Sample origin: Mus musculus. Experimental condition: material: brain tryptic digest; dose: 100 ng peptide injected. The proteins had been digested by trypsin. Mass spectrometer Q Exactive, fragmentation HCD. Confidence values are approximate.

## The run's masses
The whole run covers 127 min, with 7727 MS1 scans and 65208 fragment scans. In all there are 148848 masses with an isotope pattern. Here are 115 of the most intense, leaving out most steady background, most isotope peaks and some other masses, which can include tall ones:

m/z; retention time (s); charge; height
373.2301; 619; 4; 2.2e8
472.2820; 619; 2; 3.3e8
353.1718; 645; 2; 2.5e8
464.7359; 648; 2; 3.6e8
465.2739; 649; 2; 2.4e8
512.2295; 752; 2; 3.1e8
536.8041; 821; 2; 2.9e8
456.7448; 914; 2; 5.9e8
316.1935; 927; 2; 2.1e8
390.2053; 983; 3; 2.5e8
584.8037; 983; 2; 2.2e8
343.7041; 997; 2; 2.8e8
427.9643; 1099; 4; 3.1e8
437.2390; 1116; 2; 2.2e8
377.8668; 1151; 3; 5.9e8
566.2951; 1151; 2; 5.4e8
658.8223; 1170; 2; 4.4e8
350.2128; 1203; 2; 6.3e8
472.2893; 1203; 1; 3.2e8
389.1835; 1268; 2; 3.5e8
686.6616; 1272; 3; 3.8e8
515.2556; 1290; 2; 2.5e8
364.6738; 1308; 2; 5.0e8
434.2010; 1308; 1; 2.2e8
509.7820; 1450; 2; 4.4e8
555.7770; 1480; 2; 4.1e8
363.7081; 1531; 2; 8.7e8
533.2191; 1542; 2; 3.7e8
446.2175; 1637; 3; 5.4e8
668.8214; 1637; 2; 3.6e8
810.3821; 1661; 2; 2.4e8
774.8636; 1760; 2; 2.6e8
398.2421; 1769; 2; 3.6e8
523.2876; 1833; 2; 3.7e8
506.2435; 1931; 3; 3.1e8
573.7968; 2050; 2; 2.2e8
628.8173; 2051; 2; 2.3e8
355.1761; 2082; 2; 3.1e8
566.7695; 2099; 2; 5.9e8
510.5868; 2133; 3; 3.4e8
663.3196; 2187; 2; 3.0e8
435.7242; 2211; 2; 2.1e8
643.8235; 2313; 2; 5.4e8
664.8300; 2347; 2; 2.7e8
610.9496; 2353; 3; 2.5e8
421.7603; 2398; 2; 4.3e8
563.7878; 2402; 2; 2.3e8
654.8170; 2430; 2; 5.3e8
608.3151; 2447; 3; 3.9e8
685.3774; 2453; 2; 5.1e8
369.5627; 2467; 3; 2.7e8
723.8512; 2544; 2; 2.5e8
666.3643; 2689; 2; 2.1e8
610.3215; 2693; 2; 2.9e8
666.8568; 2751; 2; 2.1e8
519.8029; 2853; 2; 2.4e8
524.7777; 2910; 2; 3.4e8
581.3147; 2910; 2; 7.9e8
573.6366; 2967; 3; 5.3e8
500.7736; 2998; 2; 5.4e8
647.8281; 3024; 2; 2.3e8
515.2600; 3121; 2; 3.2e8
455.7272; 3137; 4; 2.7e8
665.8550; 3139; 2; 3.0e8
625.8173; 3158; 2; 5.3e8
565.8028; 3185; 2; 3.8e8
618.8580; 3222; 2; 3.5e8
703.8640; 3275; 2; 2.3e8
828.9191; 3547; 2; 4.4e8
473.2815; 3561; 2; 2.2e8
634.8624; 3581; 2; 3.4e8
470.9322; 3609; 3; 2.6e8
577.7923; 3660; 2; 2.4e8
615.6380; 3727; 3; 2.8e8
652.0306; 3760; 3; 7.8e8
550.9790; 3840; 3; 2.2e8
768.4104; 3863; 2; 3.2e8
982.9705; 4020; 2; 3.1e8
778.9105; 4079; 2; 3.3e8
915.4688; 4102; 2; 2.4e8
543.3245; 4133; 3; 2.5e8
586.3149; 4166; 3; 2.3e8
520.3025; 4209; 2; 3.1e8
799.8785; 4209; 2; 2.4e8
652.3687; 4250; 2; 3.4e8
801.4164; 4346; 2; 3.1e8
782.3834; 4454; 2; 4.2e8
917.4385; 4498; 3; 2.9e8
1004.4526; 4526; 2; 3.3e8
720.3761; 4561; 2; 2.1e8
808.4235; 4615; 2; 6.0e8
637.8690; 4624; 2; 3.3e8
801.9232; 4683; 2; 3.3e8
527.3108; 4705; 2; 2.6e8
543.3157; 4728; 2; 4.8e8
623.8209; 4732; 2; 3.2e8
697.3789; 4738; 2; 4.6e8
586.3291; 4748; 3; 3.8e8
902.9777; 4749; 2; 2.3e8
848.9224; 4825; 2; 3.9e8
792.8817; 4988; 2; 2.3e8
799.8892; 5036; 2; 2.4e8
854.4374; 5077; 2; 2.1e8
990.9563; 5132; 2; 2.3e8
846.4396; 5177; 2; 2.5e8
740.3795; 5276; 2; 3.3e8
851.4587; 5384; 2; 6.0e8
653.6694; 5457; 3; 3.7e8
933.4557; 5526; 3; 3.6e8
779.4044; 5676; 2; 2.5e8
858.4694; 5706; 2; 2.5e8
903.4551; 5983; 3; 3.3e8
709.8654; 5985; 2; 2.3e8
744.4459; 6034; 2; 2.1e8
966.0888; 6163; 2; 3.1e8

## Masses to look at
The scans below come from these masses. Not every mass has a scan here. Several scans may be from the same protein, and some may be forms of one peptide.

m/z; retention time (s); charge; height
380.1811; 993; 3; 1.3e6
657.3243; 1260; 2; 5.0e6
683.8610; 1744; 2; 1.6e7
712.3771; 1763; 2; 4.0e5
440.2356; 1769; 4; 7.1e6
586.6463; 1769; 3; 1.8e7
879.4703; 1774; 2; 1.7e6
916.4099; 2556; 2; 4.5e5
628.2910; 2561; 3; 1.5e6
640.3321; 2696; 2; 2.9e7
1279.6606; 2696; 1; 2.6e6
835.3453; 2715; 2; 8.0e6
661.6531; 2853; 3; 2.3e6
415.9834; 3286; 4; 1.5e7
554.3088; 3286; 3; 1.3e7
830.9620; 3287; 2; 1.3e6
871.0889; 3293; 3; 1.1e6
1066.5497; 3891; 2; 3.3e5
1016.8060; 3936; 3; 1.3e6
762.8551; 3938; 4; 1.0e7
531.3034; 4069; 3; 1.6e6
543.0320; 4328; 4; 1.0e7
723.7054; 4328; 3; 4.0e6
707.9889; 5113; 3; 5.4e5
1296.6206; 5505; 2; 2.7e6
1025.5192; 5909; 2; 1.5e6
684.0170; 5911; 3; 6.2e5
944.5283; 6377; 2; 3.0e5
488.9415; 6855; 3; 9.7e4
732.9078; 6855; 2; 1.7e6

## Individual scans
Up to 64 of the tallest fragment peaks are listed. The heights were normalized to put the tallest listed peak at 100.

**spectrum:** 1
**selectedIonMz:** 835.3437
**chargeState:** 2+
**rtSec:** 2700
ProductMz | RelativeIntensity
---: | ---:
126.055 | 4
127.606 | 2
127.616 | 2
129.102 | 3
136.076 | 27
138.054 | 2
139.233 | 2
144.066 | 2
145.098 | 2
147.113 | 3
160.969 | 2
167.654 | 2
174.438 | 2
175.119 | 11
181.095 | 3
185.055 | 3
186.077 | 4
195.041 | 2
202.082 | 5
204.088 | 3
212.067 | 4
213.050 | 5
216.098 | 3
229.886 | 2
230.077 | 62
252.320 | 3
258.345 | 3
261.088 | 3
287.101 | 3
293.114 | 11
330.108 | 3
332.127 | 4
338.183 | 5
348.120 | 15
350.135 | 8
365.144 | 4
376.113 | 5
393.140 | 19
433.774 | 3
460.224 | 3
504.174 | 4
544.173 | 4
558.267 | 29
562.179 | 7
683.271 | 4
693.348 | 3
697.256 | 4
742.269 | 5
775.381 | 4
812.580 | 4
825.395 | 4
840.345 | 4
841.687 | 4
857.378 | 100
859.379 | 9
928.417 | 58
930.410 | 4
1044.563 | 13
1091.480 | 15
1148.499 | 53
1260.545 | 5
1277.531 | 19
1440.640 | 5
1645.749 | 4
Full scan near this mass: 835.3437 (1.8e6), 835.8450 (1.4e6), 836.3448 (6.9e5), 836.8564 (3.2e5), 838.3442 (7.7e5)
Ranked matches:
1. DNYEGYAPSDGYYR | confident
Identified fragments: y7 (857.378), b2 (230.077), y8 (928.417), y10 (1148.499), y4 (558.267), imm(Y) (136.076), b3 (393.140), y9 (1091.480), internal-YE (293.114), y1 (175.119), internal-YEG (350.135), b5-NH3 (562.179), b2-NH3 (213.050), y2 (338.183), b3-NH3 (376.113), b6 (742.269), a2 (202.082), b2-H2O (212.067), internal-YEG-H2O (332.127), internal-PSDGYY (683.271), a3 (365.144), y7-NH3 (840.345), b4-H2O (504.174)

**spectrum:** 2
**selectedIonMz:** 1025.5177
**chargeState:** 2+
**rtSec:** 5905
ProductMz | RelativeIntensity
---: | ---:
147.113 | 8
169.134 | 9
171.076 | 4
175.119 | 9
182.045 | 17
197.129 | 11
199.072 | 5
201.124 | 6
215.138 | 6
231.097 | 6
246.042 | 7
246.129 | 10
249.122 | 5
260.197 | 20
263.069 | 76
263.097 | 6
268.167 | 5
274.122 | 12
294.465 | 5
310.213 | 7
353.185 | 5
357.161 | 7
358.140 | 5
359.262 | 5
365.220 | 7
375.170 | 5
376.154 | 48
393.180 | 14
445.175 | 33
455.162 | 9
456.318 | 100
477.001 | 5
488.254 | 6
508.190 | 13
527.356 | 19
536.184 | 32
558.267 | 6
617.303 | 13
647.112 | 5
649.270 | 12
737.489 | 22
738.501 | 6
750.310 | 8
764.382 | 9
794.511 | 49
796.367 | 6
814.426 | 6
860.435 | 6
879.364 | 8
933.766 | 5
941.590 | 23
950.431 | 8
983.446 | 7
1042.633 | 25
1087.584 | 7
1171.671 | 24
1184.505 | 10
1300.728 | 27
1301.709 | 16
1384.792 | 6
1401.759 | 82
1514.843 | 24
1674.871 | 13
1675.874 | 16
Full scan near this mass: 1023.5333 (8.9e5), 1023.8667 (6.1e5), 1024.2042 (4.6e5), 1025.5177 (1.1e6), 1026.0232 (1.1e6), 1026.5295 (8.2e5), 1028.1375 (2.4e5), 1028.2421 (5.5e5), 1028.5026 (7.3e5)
Ranked matches:
1. DM[+15.9949]LC[+57.0215]ITEETFGPLAPVIK | confident
Identified fragments: y4 (456.318), y13 (1401.759), b2 (263.069), y8 (794.511), b3 (376.154), b4 (536.184), y12 (1300.728), y10 (1042.633), y14 (1514.843), y11 (1171.671), y9 (941.590), y7 (737.489), y2 (260.197), y5 (527.356), y15 M+1 (1675.874), y15 (1674.871), a4 (508.190), b5 (649.270), internal-LC[+57.0215] (274.122), internal-PV (197.129), internal-LC[+57.0215]-CO (246.129), internal-PV-CO (169.134), b7 (879.364), y1 (147.113), b6 (750.310), internal-PVI (310.213), internal-C[+57.0215]IT-H2O (357.161), internal-LC[+57.0215]IT (488.254), internal-TE (231.097), internal-IT (215.138), y3 (359.262), b3-H2O (358.140), internal-C[+57.0215]IT (375.170), internal-GPL (268.167), b2-CH4SO (199.072), internal-TF (249.122)

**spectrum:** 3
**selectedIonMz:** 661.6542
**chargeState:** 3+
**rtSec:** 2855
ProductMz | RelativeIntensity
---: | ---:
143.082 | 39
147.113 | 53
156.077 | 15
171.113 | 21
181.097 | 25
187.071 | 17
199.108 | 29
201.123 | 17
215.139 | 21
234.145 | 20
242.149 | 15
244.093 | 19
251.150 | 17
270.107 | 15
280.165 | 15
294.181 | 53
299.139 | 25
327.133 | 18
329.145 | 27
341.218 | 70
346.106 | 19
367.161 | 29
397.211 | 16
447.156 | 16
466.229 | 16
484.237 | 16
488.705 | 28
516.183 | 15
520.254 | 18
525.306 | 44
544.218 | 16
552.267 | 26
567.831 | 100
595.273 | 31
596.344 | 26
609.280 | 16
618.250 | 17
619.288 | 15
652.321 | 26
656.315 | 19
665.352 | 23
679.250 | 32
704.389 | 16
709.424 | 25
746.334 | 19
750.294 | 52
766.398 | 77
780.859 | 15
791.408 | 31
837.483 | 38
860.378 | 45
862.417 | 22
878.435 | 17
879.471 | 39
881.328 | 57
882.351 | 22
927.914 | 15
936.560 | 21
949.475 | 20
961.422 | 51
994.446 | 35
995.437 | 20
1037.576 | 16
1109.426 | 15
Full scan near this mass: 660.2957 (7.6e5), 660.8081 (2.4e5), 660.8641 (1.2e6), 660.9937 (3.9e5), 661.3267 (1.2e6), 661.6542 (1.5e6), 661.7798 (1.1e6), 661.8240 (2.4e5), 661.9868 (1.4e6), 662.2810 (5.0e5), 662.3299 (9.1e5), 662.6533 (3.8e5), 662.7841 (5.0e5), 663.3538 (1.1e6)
Ranked matches:
1. KMDQDKDDQITLEEFK | confident
Identified fragments: y6 (766.398), y1 (147.113), y2 (294.181), y7 (879.471), b8²⁺ (488.705), y4 (552.267), y5 (665.352), y14²⁺ (862.417), b5 (618.250), b9-NH3²⁺ (544.218), b10²⁺ (609.280), y15²⁺ (927.914), b13²⁺ (780.859)

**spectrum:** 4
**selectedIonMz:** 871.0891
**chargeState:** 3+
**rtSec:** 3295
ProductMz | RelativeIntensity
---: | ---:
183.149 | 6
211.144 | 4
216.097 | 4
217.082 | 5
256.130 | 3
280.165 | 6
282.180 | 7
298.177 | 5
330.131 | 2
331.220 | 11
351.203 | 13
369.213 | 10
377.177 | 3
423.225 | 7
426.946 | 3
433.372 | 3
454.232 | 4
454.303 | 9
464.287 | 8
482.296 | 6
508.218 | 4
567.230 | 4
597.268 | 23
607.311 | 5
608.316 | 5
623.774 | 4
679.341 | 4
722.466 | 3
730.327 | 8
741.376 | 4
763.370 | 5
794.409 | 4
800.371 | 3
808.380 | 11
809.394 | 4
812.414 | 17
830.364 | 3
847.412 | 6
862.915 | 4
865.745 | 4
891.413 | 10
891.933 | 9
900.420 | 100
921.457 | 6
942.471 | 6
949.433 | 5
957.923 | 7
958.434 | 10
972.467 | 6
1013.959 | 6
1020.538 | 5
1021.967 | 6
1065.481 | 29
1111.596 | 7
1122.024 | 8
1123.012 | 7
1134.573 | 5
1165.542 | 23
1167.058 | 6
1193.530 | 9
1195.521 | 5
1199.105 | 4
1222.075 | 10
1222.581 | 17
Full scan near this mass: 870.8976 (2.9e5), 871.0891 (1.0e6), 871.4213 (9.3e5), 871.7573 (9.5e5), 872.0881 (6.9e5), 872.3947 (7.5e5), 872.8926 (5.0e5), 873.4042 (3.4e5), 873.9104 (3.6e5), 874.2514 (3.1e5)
Ranked matches:
1. APISLSQDPSPPLN[+0.9840]GSTTSC[+57.0215]GPDRR | fairly confident
Identified fragments: y17²⁺ (900.420), y20²⁺ (1065.481), y11²⁺ (597.268), y22²⁺ (1165.542), y23²⁺ M+1 (1222.581), b8 (812.414), b4-H2O (351.203), y2 (331.220), y15²⁺ (808.380), b4 (369.213), y17-H2O²⁺ (891.413), y23²⁺ (1222.075), a5 (454.303), y11 (1193.530), b5-H2O (464.287), y21²⁺ (1122.024), internal-PPLN[+0.9840] (423.225), b3 (282.180), y18²⁺ (957.923), internal-PIS-H2O (280.165), internal-PI-CO (183.149), b5 (482.296), y19²⁺ (1021.967), internal-PIS (298.177), internal-PSPPLN[+0.9840] (607.311), internal-PI (211.144), b8-H2O (794.409), internal-SQ (216.097), y7-NH3 (830.364)

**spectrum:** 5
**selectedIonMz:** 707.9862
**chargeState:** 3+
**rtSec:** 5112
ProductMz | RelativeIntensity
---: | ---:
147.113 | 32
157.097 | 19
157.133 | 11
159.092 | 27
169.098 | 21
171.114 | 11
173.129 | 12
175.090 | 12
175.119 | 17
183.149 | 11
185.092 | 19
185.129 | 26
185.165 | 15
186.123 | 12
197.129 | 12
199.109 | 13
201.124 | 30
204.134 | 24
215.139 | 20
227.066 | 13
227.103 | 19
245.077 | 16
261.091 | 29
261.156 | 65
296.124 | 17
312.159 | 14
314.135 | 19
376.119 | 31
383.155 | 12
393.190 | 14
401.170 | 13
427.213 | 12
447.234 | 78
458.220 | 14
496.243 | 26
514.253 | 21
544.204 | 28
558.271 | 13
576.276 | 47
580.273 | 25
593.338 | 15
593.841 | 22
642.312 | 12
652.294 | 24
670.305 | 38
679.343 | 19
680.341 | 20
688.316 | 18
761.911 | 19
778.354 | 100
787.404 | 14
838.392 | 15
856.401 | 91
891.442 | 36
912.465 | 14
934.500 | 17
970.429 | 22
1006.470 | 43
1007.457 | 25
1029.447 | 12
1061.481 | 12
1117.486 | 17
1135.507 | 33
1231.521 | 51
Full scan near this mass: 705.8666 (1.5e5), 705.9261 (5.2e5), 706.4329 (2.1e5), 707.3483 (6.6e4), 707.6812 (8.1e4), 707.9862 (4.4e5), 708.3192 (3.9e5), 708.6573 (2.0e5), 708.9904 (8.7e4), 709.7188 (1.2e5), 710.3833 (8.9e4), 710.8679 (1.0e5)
Ranked matches:
1. SPESLSSPAMEDLAMEWGGK | confident
Identified fragments: y7 (778.354), b9 (856.401), y4 (447.234), y3 (261.156), b12 (1231.521), y5 (576.276), y9 (1006.470), b7-H2O (670.305), y8 (891.442), y10 (1135.507), y1 (147.113), internal-MED (376.119), internal-SL (201.124), internal-ME (261.091), imm(W) (159.092), internal-LA (185.129), b5-H2O (496.243), y2 (204.134), b5 (514.253), internal-PA (169.098), b3 (314.135), internal-PE (227.103), b2 (185.092), a2 (157.097), b7 (688.316), y10-H2O (1117.486), b3-H2O (296.124), internal-ED (245.077), b9-H2O (838.392), y5-H2O (558.271), internal-PE-CO (199.109), b4 (401.170), internal-ED-H2O (227.066), prec²⁺ (1061.481), y2-H2O (186.123), internal-SL-CO (173.129), b4-H2O (383.155), internal-LA-CO (157.133)

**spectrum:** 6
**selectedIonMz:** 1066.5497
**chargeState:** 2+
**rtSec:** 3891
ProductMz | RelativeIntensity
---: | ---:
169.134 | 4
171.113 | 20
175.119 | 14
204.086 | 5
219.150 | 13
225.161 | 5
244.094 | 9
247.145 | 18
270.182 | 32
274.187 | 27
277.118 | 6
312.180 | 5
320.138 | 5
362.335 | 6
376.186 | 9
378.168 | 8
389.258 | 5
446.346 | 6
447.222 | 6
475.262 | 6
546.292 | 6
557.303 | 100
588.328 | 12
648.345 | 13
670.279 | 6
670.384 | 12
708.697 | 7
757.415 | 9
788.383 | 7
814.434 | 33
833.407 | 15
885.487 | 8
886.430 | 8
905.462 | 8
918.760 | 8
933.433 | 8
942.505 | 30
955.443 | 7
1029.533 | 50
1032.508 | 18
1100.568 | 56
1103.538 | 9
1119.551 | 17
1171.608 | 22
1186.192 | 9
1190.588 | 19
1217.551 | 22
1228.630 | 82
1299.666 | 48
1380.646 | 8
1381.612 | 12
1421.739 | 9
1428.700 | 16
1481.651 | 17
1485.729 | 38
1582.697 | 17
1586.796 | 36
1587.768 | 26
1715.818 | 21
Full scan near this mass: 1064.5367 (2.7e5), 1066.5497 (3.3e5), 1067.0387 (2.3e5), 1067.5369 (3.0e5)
Ranked matches:
1. AVVFETGEAGAASGAGSLPGEVR | fairly confident
Identified fragments: y5 (557.303), y14 (1228.630), y12 (1100.568), y11 (1029.533), y15 (1299.666), y17 (1485.729), y18 (1586.796), y8 (814.434), b3 (270.182), y10 (942.505), y2 (274.187), y13 (1171.608), y19 (1715.818), b2 (171.113), b13 (1190.588), b11 (1032.508), internal-VF (247.145), y16 (1428.700), b8 (833.407), y1 (175.119), internal-VF-CO (219.150), y6 (670.384), b12 (1103.538), internal-VFE (376.186), y7 (757.415), y9 (885.487), b9-H2O (886.430), internal-FET (378.168), internal-FE (277.118), b5 (546.292)

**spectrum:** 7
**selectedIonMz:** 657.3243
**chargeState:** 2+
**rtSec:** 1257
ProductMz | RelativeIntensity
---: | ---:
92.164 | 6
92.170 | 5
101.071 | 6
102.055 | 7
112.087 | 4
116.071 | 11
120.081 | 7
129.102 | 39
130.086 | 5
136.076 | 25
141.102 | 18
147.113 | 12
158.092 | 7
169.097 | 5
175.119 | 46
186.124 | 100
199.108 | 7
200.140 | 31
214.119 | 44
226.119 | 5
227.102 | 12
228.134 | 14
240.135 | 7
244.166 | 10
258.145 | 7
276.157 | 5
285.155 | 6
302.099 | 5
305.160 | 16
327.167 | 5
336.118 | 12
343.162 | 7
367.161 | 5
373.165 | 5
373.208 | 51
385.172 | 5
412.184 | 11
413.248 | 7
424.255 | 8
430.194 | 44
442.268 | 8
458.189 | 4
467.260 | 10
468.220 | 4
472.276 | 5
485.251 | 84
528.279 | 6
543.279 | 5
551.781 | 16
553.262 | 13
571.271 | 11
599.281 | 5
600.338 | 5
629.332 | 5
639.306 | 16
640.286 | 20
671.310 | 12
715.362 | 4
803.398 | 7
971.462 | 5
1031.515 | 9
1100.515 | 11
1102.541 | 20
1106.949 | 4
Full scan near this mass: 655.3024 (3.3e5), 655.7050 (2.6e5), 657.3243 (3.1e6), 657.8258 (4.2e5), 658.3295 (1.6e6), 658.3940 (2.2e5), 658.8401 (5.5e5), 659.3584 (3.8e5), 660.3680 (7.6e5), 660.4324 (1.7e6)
Ranked matches:
1. [+57.0215]-GVEQQDGAVPEK | leaning
Identified fragments: a2 (186.124), y3 (373.208), b2 (214.119), y1-H2O (129.102), internal-GAV (228.134), y1 (147.113), y10 (1100.515), y2-H2O (258.145), b3 (343.162), imm(E) (102.055), imm(Q) (101.071), y2 (276.157), b5 (599.281), y6 (600.338), y4 (472.276), y1-NH3 (130.086), y7 (715.362)

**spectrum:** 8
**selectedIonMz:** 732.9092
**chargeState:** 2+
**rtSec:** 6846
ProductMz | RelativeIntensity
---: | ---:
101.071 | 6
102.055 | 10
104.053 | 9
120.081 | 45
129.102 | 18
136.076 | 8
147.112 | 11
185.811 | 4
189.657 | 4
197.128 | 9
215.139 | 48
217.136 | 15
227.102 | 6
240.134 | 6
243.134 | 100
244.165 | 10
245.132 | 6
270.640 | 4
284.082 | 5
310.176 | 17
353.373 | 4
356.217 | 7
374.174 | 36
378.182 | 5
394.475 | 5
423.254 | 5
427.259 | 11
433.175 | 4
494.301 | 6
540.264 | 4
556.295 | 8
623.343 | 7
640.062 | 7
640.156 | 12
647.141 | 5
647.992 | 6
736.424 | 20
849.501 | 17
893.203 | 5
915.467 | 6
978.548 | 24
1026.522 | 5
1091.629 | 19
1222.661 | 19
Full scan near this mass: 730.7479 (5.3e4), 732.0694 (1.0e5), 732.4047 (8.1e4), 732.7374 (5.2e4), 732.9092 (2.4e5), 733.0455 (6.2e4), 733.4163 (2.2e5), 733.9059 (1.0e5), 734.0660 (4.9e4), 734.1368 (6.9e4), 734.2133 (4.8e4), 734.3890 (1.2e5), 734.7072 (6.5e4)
Ranked matches:
1. LEMLEIIEAIYK | confident
Identified fragments: b2 (243.134), a2 (215.139), b3 (374.174), y8 (978.548), y6 (736.424), y9 (1091.629), y10 (1222.661), y1-H2O (129.102), y7 (849.501), y2 (310.176), internal-ML-CO (217.136), y1 (147.112), imm(E) (102.055), imm(M) (104.053), imm(Y) (136.076), y5 (623.343), internal-LEI (356.217), internal-ML (245.132), y4 (494.301), y3 (423.254)

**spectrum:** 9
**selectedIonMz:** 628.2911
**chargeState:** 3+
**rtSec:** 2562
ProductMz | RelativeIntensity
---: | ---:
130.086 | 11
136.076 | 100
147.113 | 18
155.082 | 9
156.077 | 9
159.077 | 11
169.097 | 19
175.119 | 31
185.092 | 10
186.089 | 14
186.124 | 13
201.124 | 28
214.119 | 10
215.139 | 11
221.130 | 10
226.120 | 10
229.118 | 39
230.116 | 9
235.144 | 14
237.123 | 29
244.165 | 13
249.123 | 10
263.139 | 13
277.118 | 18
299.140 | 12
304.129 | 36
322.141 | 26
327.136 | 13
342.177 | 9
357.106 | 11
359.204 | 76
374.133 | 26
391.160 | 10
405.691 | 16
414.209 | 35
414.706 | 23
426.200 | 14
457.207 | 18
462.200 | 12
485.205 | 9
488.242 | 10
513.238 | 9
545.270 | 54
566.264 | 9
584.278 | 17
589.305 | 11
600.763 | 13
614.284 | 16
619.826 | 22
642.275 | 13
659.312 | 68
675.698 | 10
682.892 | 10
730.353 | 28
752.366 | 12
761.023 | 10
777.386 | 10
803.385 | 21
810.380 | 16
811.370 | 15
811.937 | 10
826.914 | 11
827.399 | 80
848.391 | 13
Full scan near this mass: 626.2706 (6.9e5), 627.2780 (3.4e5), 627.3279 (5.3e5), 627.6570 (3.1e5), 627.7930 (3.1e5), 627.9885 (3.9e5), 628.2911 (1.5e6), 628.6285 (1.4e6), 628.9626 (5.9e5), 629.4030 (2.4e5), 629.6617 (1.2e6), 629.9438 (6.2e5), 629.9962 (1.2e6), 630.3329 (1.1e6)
Ranked matches:
1. ASYYVVSGNDPANGEPSR | confident
Identified fragments: imm(Y) (136.076), b8 (827.399), y3 (359.204), y6 (659.312), y5 (545.270), b3-H2O (304.129), y8²⁺ (414.209), y1 (175.119), y7 (730.353), b3 (322.141), internal-SGND (374.133), internal-PA (169.097), a4 (457.207), b5 (584.278), y8-NH3²⁺ (405.691), y8-NH3 (810.380), internal-AN (186.089), internal-YV-CO (235.144), internal-YYV (426.200), internal-YY (327.136), y12²⁺ (600.763), internal-YV (263.139), internal-YY-CO (299.140), b7-H2O (752.366), b2 (159.077), internal-PS (185.092), y4 (488.242), b4 (485.205), y3-NH3 (342.177), internal-SYYV (513.238), b5-H2O (566.264)

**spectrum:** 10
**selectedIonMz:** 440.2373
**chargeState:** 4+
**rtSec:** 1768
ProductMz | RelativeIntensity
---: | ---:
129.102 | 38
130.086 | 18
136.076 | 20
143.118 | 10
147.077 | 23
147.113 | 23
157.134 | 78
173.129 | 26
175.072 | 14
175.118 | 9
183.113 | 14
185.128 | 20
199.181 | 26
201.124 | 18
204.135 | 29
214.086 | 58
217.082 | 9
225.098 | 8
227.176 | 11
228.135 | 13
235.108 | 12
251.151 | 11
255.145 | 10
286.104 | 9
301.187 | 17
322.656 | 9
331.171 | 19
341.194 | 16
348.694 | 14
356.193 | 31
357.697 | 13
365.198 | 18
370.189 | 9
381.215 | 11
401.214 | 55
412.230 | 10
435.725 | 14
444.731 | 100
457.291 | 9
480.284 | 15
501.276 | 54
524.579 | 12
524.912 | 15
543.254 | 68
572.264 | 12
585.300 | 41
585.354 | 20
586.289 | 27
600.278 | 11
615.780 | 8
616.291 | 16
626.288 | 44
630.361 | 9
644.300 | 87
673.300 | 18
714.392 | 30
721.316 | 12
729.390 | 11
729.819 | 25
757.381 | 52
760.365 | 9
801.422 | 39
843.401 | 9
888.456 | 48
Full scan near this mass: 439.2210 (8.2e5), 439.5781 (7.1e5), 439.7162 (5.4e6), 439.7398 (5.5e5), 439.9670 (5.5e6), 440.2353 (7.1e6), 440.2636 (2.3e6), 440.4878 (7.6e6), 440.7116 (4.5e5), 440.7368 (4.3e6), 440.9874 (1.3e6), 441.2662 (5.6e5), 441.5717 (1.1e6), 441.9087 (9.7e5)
Ranked matches:
1. SSRPDTLLSSEQRPGK | confident
Identified fragments: y8²⁺ (444.731), b6 (644.300), b5 (543.254), y7²⁺ (401.214), y9²⁺ (501.276), b7 (757.381), y8 (888.456), b6-H2O (626.288), y7 (801.422), y1-H2O (129.102), y6 (714.392), y2 (204.135), internal-LL-CO (199.181), internal-LS-CO (173.129), y1 (147.113), a2 (147.077), y5 (585.354), b3 (331.171), y1-NH3 (130.086), internal-LS (201.124), y3 (301.187), internal-SRP (341.194), prec-H2O⁴⁺ (435.725), y6-H2O²⁺ (348.694), b2 (175.072), internal-LS-H2O (183.113), y6²⁺ (357.697), a7 (729.390), internal-LL (227.176), b7-H2O²⁺ (370.189), b6²⁺ (322.656), y4 (457.291), internal-DT (217.082)

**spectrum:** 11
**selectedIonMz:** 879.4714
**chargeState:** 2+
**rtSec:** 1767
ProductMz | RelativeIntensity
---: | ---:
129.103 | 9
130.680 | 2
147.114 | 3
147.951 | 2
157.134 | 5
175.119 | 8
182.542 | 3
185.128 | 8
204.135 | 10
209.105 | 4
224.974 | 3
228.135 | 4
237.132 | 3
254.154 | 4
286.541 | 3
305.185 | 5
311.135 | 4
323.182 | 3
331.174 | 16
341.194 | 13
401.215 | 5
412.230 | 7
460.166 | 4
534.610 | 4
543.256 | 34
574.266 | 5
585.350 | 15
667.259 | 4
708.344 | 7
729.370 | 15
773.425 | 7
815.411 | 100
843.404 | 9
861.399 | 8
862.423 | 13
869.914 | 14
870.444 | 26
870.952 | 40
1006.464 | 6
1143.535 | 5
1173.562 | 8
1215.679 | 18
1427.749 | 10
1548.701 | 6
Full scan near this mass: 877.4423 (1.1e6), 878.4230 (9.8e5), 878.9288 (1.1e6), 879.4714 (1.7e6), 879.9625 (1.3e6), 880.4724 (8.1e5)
Same neutral mass as scan 10, at another charge and at about the same time. Recurring here: that scan's b3, b5, y1, y2 and y5.
Ranked matches:
1. SSRPDTLLSSEQRPGK | fairly confident
Identified fragments: prec-NH3²⁺ (870.952), b5 (543.256), prec-H2O²⁺ (870.444), y11 (1215.679), b3 (331.174), b13²⁺ (729.370), y5 (585.350), internal-SRP (341.194), y13 (1427.749), y2 (204.135), y1-H2O (129.103), b11 (1173.562), y1 (147.114), internal-SRP-H2O (323.182)

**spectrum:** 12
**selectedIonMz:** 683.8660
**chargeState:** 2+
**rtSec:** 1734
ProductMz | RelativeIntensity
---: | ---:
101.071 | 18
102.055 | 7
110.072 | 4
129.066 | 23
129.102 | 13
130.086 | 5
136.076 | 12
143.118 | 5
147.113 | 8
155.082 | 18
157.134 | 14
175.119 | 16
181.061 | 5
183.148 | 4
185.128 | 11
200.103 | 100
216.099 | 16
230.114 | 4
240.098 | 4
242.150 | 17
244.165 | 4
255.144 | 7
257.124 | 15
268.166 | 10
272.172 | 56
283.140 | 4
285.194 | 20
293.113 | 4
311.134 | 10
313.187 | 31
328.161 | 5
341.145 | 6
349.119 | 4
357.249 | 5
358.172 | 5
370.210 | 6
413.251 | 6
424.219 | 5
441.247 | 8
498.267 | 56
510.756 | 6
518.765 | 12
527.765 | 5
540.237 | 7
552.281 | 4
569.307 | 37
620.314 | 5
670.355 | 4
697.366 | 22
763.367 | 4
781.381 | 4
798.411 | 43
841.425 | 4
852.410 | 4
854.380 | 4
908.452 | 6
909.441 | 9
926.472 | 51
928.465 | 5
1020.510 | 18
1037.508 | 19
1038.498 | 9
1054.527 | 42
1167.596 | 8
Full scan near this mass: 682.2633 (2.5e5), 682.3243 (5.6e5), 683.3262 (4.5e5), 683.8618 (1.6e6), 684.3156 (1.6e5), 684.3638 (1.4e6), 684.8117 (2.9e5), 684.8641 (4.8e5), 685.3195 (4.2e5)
Ranked matches:
1. GAALQQTQAPEPR | confident
Identified fragments: b3 (200.103), y2 (272.172), y4 (498.267), y8 (926.472), b8 (798.411), y9 (1054.527), b6 (569.307), b4 (313.187), b2 (129.066), y6 (697.366), a4 (285.194), y9-NH3 (1037.508), a2 (101.071), internal-LQ (242.150), y1 (175.119), internal-QQ (257.124), internal-AL-CO (157.134), y9-H2O²⁺ (518.765), internal-AL (185.128), y8-NH3 (909.441), b5 (441.247), y10 (1167.596), y2-NH3 (255.144), imm(E) (102.055), internal-LQQ (370.210), a5 (413.251), y8-H2O (908.452), y9²⁺ (527.765), b5-NH3 (424.219), internal-QQT (358.172), b7 (670.355), b8-NH3 (781.381), internal-QT (230.114), b9-NH3 (852.410), b6-NH3 (552.281)

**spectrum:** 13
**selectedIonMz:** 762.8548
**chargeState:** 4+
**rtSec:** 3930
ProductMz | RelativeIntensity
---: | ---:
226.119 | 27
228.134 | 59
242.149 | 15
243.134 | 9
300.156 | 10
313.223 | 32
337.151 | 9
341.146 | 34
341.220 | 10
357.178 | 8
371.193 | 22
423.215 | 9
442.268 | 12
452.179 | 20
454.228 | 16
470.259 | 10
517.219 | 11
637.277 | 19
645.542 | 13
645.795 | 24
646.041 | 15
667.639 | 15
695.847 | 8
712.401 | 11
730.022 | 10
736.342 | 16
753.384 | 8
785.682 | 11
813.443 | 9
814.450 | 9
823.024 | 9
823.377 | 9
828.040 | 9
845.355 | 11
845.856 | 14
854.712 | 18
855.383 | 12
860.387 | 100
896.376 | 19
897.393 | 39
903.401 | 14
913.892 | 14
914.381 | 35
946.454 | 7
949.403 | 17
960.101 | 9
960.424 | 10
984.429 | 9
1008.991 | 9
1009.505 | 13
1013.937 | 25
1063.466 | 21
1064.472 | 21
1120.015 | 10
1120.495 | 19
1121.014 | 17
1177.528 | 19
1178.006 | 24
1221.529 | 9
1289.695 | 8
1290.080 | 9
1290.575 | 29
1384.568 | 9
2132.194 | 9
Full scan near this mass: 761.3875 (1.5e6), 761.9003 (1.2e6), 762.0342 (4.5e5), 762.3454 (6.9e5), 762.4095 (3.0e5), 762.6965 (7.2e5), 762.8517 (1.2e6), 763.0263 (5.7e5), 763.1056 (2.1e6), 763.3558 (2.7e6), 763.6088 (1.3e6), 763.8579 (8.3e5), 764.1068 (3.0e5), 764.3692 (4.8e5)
Ranked matches:
1. VAGLEPQDLVEAHGTFYTSHC[+57.0215]VNTSC[+57.0215]R | confident
Identified fragments: y22³⁺ (860.387), b3 (228.134), internal-PQD (341.146), a4 (313.223), y17²⁺ (1013.937), internal-AGLE (371.193), y18²⁺ (1063.466), y7 (896.376), y5 (637.277), y20²⁺ (1177.528), y16²⁺ (949.403), internal-PQDL (454.228), y6 (736.342), internal-AGL (242.149), y14²⁺ M+1 (845.856), y15²⁺ (913.892), y23³⁺ (903.401), a5 (442.268), y14²⁺ (845.355), y8²⁺ (517.219), internal-GLE (300.156), b5 (470.259), b4 (341.220), y19²⁺ (1120.015), y10 (1221.529), y22²⁺ (1290.080), y11 (1384.568), y25³⁺ (960.101), y21³⁺ (828.040), internal-QDL (357.178)

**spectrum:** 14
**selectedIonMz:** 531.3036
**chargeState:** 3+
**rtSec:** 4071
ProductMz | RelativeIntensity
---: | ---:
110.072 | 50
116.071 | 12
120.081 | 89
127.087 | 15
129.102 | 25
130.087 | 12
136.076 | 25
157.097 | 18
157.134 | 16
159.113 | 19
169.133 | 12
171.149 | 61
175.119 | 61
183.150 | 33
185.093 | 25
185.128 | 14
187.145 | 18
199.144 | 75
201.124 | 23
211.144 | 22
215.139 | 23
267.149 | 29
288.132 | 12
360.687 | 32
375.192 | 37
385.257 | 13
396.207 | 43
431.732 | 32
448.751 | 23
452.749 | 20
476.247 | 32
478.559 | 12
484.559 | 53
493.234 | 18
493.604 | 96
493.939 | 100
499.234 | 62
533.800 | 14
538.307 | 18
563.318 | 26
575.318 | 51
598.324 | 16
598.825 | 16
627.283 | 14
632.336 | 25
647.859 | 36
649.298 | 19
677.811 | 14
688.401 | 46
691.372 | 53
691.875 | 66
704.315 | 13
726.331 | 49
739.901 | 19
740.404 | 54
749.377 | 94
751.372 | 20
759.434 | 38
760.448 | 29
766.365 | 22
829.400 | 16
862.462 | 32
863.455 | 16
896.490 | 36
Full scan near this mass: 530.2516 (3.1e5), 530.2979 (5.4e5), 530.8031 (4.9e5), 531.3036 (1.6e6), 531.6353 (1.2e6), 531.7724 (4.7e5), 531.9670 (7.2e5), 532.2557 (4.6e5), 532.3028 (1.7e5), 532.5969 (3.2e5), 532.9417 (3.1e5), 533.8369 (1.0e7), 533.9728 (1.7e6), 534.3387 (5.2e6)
Ranked matches:
1. LPSVEGLHAIVVSDR | confident
Identified fragments: y14³⁺ M+1 (493.939), y14³⁺ (493.604), y13²⁺ M+1 (691.875), y1 (175.119), y13²⁺ (691.372), y5 (575.318), imm(H) (110.072), y6 (688.401), y7 (759.434), y8 (896.490), y12²⁺ (647.859), a2 (183.150), y4 (476.247), y8²⁺ (448.751), b2 (211.144), b9²⁺ (452.749), y14²⁺ (739.901), y11²⁺ M+1 (598.825), y11²⁺ (598.324), y10²⁺ (533.800)

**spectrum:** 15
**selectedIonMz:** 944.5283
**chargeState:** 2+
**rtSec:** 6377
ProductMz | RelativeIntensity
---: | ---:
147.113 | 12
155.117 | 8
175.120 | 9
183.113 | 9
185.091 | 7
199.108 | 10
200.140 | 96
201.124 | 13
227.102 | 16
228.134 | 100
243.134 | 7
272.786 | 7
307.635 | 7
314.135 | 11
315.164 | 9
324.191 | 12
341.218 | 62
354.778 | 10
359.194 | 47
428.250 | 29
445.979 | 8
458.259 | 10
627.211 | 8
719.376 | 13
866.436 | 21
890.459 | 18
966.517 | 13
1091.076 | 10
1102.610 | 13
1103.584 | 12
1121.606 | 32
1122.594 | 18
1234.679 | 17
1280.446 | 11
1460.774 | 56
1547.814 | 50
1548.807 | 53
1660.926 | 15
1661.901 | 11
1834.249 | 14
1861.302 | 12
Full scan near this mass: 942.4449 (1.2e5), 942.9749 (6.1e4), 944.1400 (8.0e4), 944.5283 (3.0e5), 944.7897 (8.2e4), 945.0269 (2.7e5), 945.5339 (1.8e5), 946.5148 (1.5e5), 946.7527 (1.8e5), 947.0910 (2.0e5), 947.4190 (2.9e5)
Ranked matches:
1. NLISPELGVVFFNVPDK | fairly confident
Identified fragments: b2 (228.134), a2 (200.140), b3 (341.218), y13 (1460.774), y14 M+1 (1548.807), y14 (1547.814), y3 (359.194), y10 (1121.606), b4 (428.250), y7 (866.436), y11 (1234.679), internal-PE (227.102), y6 (719.376), internal-IS (201.124), y10-H2O (1103.584), b3-NH3 (324.191), y1 (147.113), internal-SPE (314.135), internal-PE-CO (199.108), y4 (458.259), internal-IS-H2O (183.113), internal-EL (243.134), internal-SP (185.091)

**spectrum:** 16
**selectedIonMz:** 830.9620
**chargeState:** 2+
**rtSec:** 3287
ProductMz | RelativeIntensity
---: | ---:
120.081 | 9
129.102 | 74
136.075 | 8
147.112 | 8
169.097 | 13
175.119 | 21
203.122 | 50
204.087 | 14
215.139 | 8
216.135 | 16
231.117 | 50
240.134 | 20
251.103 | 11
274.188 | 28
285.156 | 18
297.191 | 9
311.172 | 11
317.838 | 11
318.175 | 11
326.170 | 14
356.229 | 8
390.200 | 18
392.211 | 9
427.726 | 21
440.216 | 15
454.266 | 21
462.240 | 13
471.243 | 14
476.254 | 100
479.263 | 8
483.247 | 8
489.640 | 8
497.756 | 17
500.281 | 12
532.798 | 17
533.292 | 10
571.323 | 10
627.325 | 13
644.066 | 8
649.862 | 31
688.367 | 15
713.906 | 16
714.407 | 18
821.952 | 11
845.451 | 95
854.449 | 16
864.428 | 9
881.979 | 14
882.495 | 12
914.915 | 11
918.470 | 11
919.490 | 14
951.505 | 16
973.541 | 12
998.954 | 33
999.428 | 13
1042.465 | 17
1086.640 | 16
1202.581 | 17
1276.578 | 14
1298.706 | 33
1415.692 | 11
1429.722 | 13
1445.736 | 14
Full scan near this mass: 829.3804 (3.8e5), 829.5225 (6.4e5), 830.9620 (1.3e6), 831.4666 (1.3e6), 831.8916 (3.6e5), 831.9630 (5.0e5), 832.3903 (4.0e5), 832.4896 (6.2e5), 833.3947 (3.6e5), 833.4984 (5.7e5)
Ranked matches:
1. FSKPDLKPFTPEVR | confident
Identified fragments: y7 (845.451), y11 (1298.706), y11²⁺ (649.862), y2 (274.188), internal-KPDL (454.266), y1 (175.119), y12²⁺ M+1 (714.407), y9 (1086.640), y12²⁺ (713.906), b6 (688.367), internal-PDL (326.170), y4 (500.281), y8 (973.541), prec-H2O²⁺ (821.952), imm(F) (120.081)

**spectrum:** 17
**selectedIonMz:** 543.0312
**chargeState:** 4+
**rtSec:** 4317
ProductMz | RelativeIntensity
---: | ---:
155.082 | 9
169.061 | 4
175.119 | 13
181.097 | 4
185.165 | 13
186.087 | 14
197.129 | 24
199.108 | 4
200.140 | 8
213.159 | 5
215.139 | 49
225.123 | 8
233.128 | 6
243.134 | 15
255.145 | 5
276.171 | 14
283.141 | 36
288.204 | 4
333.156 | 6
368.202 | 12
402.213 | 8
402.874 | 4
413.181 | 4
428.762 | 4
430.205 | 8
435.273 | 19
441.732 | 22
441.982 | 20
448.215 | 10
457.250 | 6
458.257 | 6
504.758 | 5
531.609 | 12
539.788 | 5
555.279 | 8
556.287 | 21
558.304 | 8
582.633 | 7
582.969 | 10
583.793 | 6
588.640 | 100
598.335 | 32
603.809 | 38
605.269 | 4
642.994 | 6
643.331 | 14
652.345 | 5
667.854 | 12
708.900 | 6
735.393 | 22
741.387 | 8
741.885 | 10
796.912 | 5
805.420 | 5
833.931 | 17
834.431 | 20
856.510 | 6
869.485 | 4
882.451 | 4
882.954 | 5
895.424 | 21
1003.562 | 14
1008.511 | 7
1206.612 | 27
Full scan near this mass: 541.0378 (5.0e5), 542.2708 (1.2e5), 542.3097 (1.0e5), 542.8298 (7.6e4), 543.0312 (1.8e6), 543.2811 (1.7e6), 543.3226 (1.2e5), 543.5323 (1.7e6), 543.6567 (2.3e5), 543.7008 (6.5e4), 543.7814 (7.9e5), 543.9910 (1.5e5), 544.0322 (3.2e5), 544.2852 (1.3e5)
Ranked matches:
1. ELYPGQFKPTIC[+57.0215]HYFIR | confident
Identified fragments: y14³⁺ (588.640), a2 (215.139), y9²⁺ (603.809), internal-PGQ (283.141), y4 (598.335), y9 (1206.612), y14⁴⁺ (441.732), y5 (735.393), y13³⁺ (556.287), y6 (895.424), y13²⁺ M+1 (834.431), y14⁴⁺ M+1 (441.982), y3 (435.273), y13²⁺ (833.931), b2 (243.134), y15³⁺ M+1 (643.331), internal-GQ (186.087), internal-FK (276.171), y1 (175.119), y5²⁺ (368.202), y10²⁺ (667.854), y6²⁺ (448.215), y11²⁺ M+1 (741.885), internal-PG (155.082), internal-PGQFK (558.304), b2-H2O (225.123), y8²⁺ (555.279), y11²⁺ (741.387), y7 (1008.511), y15³⁺ (642.994), internal-GQF (333.156), y14²⁺ M+1 (882.954), y12²⁺ (805.420), y7²⁺ (504.758), y12-NH3²⁺ (796.912), y14²⁺ (882.451), internal-PT (199.108), y2 (288.204), internal-PT-H2O (181.097), y9³⁺ (402.874)

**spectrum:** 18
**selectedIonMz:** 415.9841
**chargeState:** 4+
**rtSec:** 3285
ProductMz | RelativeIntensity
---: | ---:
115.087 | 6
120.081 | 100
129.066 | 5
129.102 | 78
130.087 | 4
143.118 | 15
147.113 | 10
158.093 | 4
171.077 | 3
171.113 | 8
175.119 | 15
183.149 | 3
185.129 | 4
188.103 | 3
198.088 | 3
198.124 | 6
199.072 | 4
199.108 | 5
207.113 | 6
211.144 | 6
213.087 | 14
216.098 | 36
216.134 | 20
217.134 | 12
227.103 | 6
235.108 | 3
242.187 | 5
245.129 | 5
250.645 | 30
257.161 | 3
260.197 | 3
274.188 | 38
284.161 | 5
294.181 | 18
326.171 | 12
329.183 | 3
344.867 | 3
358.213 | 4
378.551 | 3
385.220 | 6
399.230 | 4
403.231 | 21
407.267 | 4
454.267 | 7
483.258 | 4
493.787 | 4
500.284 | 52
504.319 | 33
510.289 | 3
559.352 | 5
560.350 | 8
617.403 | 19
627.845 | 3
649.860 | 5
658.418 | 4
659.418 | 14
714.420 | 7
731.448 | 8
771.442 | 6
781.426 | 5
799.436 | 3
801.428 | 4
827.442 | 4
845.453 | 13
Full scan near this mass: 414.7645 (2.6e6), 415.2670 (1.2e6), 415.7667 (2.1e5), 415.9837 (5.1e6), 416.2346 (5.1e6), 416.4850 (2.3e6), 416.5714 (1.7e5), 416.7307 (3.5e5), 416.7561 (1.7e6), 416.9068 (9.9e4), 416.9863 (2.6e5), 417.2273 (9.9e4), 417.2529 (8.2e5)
Same neutral mass as scan 16, at another charge and at about the same time. Recurring here: that scan's y1, y2, y4, y7 and y11²⁺.
Ranked matches:
1. FSKPDLKPFTPEVR | confident
Identified fragments: imm(F) (120.081), y4 (500.284), y2 (274.188), y4²⁺ (250.645), y3 (403.231), internal-SK (216.134), y1 (175.119), internal-PD (213.087), y7 (845.453), internal-PDL (326.171), internal-PF-CO (217.134), internal-TP-CO (171.113), internal-KPDL (454.267), y3-H2O (385.220), internal-PE (227.103), a2 (207.113), internal-SK-H2O (198.124), y11²⁺ (649.860), internal-TP (199.108), internal-LK (242.187), internal-PF (245.129), y4-NH3 (483.258), y7-H2O (827.442), y1-NH3 (158.093), b7-NH3 (799.436), y2-NH3 (257.161), b2 (235.108)
Looks chimeric with: TNLPIFK (2+, m/z 416.75): y1 (147.113), b2 (216.098), y2 (294.181), b3 (329.183), y3 (407.267), y4 (504.319), y5 (617.403), y6 (731.448)

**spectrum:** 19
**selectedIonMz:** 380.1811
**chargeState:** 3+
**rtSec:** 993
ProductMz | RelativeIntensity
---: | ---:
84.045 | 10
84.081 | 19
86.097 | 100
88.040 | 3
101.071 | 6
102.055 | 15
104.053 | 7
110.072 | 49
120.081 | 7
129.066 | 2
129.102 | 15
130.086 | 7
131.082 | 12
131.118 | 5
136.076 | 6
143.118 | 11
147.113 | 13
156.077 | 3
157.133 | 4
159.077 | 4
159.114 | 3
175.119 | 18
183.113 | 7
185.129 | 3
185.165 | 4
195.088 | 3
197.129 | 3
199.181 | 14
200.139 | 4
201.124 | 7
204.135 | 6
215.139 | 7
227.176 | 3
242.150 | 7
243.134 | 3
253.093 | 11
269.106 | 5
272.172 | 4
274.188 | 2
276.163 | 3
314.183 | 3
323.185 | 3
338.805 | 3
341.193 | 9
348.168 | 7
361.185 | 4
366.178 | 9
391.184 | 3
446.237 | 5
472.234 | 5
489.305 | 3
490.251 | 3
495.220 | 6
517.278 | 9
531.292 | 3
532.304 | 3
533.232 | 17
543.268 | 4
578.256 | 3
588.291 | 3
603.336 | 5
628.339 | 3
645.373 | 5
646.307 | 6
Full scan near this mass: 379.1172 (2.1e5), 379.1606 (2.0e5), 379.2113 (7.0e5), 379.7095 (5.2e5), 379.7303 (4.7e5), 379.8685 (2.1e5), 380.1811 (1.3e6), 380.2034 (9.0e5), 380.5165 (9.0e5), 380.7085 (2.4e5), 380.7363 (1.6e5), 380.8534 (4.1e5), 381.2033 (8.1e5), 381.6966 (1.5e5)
Ranked matches:
1. HDLETAMHGK | confident
Identified fragments: imm(L/I) (86.097), imm(H) (110.072), imm(K-NH3) (84.081), y1-H2O (129.102), imm(E) (102.055), y1 (147.113), b2 (253.093), imm(E-H2O) (84.045), y3 (341.193), b3 (366.178), internal-LE-CO (215.139), b3-H2O (348.168), imm(M) (104.053), y1-NH3 (130.086), y2 (204.135), b4 (495.220), internal-MH (269.106), y4 (472.234), y5 (543.268), imm(D) (88.040), internal-HG (195.088), internal-LE (243.134), b5-H2O (578.256), y3-H2O (323.185)

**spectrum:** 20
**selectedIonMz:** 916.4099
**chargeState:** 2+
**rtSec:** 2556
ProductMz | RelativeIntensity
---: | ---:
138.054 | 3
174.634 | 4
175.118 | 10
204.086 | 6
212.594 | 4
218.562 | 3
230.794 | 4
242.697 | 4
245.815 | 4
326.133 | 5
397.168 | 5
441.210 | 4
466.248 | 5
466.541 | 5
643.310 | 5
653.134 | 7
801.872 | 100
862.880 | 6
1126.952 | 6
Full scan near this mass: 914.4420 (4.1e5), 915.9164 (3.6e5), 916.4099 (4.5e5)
Ranked matches: unassigned

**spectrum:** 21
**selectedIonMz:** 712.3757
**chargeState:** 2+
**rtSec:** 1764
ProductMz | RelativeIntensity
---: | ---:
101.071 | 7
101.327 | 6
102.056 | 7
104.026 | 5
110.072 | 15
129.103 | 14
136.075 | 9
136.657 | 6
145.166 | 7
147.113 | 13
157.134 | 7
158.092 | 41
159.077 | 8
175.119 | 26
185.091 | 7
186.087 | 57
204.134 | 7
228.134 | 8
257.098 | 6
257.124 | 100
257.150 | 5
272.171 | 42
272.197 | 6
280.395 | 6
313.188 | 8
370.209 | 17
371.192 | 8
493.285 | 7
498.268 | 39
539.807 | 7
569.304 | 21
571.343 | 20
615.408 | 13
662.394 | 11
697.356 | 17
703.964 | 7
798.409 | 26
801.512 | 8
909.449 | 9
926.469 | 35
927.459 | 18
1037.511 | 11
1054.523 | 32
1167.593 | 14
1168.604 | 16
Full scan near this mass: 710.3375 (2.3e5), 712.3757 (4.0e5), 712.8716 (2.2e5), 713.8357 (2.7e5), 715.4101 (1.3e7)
Against scan 12, this peptide measures about 57.02 Da heavier. Recurring here: that scan's y1, y2, y6 and y9. Moved by the same mass: scan 12's b2 to 186.087, b3 to 257.124, b4 to 370.209, b5 to 498.268.
Ranked matches:
1. [+57.0215]-GAALQQTQAPEPR | leaning
Identified fragments: b3 (257.124), b2 (186.087), y2 (272.171), a2 (158.092), b5 (498.268), b9 (926.469), y9 (1054.523), y1 (175.119), y7 (798.409), y5 (569.304), b4 (370.209), y6 (697.356), b9-NH3 (909.449), internal-ALQ (313.188), imm(E) (102.056), imm(Q) (101.071)

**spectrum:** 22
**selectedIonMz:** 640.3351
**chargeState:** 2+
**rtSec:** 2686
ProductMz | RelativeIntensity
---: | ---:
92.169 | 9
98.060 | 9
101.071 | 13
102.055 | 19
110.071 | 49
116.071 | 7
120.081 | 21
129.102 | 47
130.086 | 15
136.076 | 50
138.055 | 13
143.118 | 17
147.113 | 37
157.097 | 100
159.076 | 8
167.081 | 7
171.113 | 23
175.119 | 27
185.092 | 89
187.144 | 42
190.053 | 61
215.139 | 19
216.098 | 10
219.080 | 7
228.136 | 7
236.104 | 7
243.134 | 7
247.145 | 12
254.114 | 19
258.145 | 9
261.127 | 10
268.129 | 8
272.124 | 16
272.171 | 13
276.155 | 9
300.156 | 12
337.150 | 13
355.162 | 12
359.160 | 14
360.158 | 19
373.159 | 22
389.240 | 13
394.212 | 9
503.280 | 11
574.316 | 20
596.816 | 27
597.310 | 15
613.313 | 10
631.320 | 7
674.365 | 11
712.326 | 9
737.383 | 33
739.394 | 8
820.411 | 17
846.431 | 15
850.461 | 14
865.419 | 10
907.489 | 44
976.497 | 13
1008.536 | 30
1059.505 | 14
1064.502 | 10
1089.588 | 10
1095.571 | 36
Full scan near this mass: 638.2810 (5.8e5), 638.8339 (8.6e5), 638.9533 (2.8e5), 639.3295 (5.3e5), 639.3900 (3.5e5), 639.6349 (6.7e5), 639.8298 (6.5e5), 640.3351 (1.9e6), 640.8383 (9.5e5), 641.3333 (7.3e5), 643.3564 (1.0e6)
Ranked matches:
1. SPSTGLYANLEK | confident
Identified fragments: a2 (157.097), b2 (185.092), imm(Y) (136.076), y1-H2O (129.102), y8 (907.489), y1 (147.113), y10 (1095.571), y6 (737.383), y9 (1008.536), y11²⁺ (596.816), internal-GL (171.113), y5 (574.316), b3-H2O (254.114), imm(E) (102.055), internal-LE-CO (215.139), internal-GL-CO (143.118), b3 (272.124), y1-NH3 (130.086), y7 (850.461), y3 (389.240), b4-H2O (355.162), y4 (503.280), y2 (276.155), y2-H2O (258.145), internal-TG (159.076), internal-NL (228.136), internal-LE (243.134), prec-H2O²⁺ (631.320), b2-H2O (167.081)

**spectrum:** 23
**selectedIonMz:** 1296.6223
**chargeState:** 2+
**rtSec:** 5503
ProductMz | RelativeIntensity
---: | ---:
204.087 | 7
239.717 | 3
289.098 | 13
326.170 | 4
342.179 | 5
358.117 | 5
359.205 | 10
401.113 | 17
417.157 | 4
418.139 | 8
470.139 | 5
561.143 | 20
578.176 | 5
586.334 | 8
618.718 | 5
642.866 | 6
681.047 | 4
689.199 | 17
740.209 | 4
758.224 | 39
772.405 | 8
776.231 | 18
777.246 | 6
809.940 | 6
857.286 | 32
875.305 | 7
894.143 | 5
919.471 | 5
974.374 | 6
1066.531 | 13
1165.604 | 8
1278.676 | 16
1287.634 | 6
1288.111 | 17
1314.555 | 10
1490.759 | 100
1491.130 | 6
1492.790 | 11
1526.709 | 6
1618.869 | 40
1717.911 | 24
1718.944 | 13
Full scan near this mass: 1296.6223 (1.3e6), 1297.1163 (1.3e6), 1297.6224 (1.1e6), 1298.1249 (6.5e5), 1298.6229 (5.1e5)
Ranked matches: not identified

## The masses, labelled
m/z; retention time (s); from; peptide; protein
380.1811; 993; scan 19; HDLETAMHGK; Clip2
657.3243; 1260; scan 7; [+57.0215]-GVEQQDGAVPEK (uncertain); Map1a, if the peptide is right
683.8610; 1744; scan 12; GAALQQTQAPEPR; Map1a
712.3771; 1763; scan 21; [+57.0215]-GAALQQTQAPEPR (uncertain); Map1a, if the peptide is right
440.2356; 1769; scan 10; SSRPDTLLSSEQRPGK; Map1a
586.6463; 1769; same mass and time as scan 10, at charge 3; SSRPDTLLSSEQRPGK; Map1a
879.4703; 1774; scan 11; SSRPDTLLSSEQRPGK; Map1a
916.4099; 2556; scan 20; not assigned; -
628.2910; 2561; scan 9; ASYYVVSGNDPANGEPSR; Map1a
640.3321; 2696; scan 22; SPSTGLYANLEK; Sirt2
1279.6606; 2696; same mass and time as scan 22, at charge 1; SPSTGLYANLEK; Sirt2
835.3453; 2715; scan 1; DNYEGYAPSDGYYR; Sv2b
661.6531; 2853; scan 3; KMDQDKDDQITLEEFK; Hpcal4
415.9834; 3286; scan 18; FSKPDLKPFTPEVR; Map1a
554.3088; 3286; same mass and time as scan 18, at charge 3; FSKPDLKPFTPEVR; Map1a
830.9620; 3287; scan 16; FSKPDLKPFTPEVR; Map1a
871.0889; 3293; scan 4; APISLSQDPSPPLN[+0.9840]GSTTSC[+57.0215]GPDRR; Map1a
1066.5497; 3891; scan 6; AVVFETGEAGAASGAGSLPGEVR; Map1a
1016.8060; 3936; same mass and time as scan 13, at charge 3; VAGLEPQDLVEAHGTFYTSHC[+57.0215]VNTSC[+57.0215]R; Sirt2
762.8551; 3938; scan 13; VAGLEPQDLVEAHGTFYTSHC[+57.0215]VNTSC[+57.0215]R; Sirt2
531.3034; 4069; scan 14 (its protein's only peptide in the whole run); LPSVEGLHAIVVSDR; Lamtor3 (rests on one peptide)
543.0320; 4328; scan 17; ELYPGQFKPTIC[+57.0215]HYFIR; Sirt2
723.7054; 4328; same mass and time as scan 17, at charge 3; ELYPGQFKPTIC[+57.0215]HYFIR; Sirt2
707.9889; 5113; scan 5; SPESLSSPAMEDLAMEWGGK; Map1a
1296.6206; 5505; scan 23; not assigned; -
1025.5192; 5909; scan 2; DM[+15.9949]LC[+57.0215]ITEETFGPLAPVIK; Aldh5a1
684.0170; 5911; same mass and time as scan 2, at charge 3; DM[+15.9949]LC[+57.0215]ITEETFGPLAPVIK; Aldh5a1
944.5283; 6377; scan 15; NLISPELGVVFFNVPDK; Map1a
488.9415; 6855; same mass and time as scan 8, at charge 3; LEMLEIIEAIYK; Hpcal4
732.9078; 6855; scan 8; LEMLEIIEAIYK; Hpcal4

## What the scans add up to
- Scans 3 and 8: 2 peptides of Hippocalcin-like protein 4 (Hpcal4, Q8BGZ1). These scans cover residues 119-130 and 157-172 of its 191 residues.
- Scans 4, 5, 6, 9, 10, 11, 12, 15, 16 and 18: 8 peptides of Microtubule-associated protein 1A (Map1a, Q9QYR6). These scans cover residues 126-142, 459-472, 1090-1112, 1310-1329, 1438-1450, 2039-2063, 2378-2393 and 2690-2707 of its 2776 residues. Scans 7 and 21 may belong here too.
- Scans 13, 17 and 22: 3 peptides of NAD-dependent protein deacetylase sirtuin-2 (Sirt2, Q8VDQ8). These scans cover residues 98-109, 137-153 and 175-201 of its 389 residues.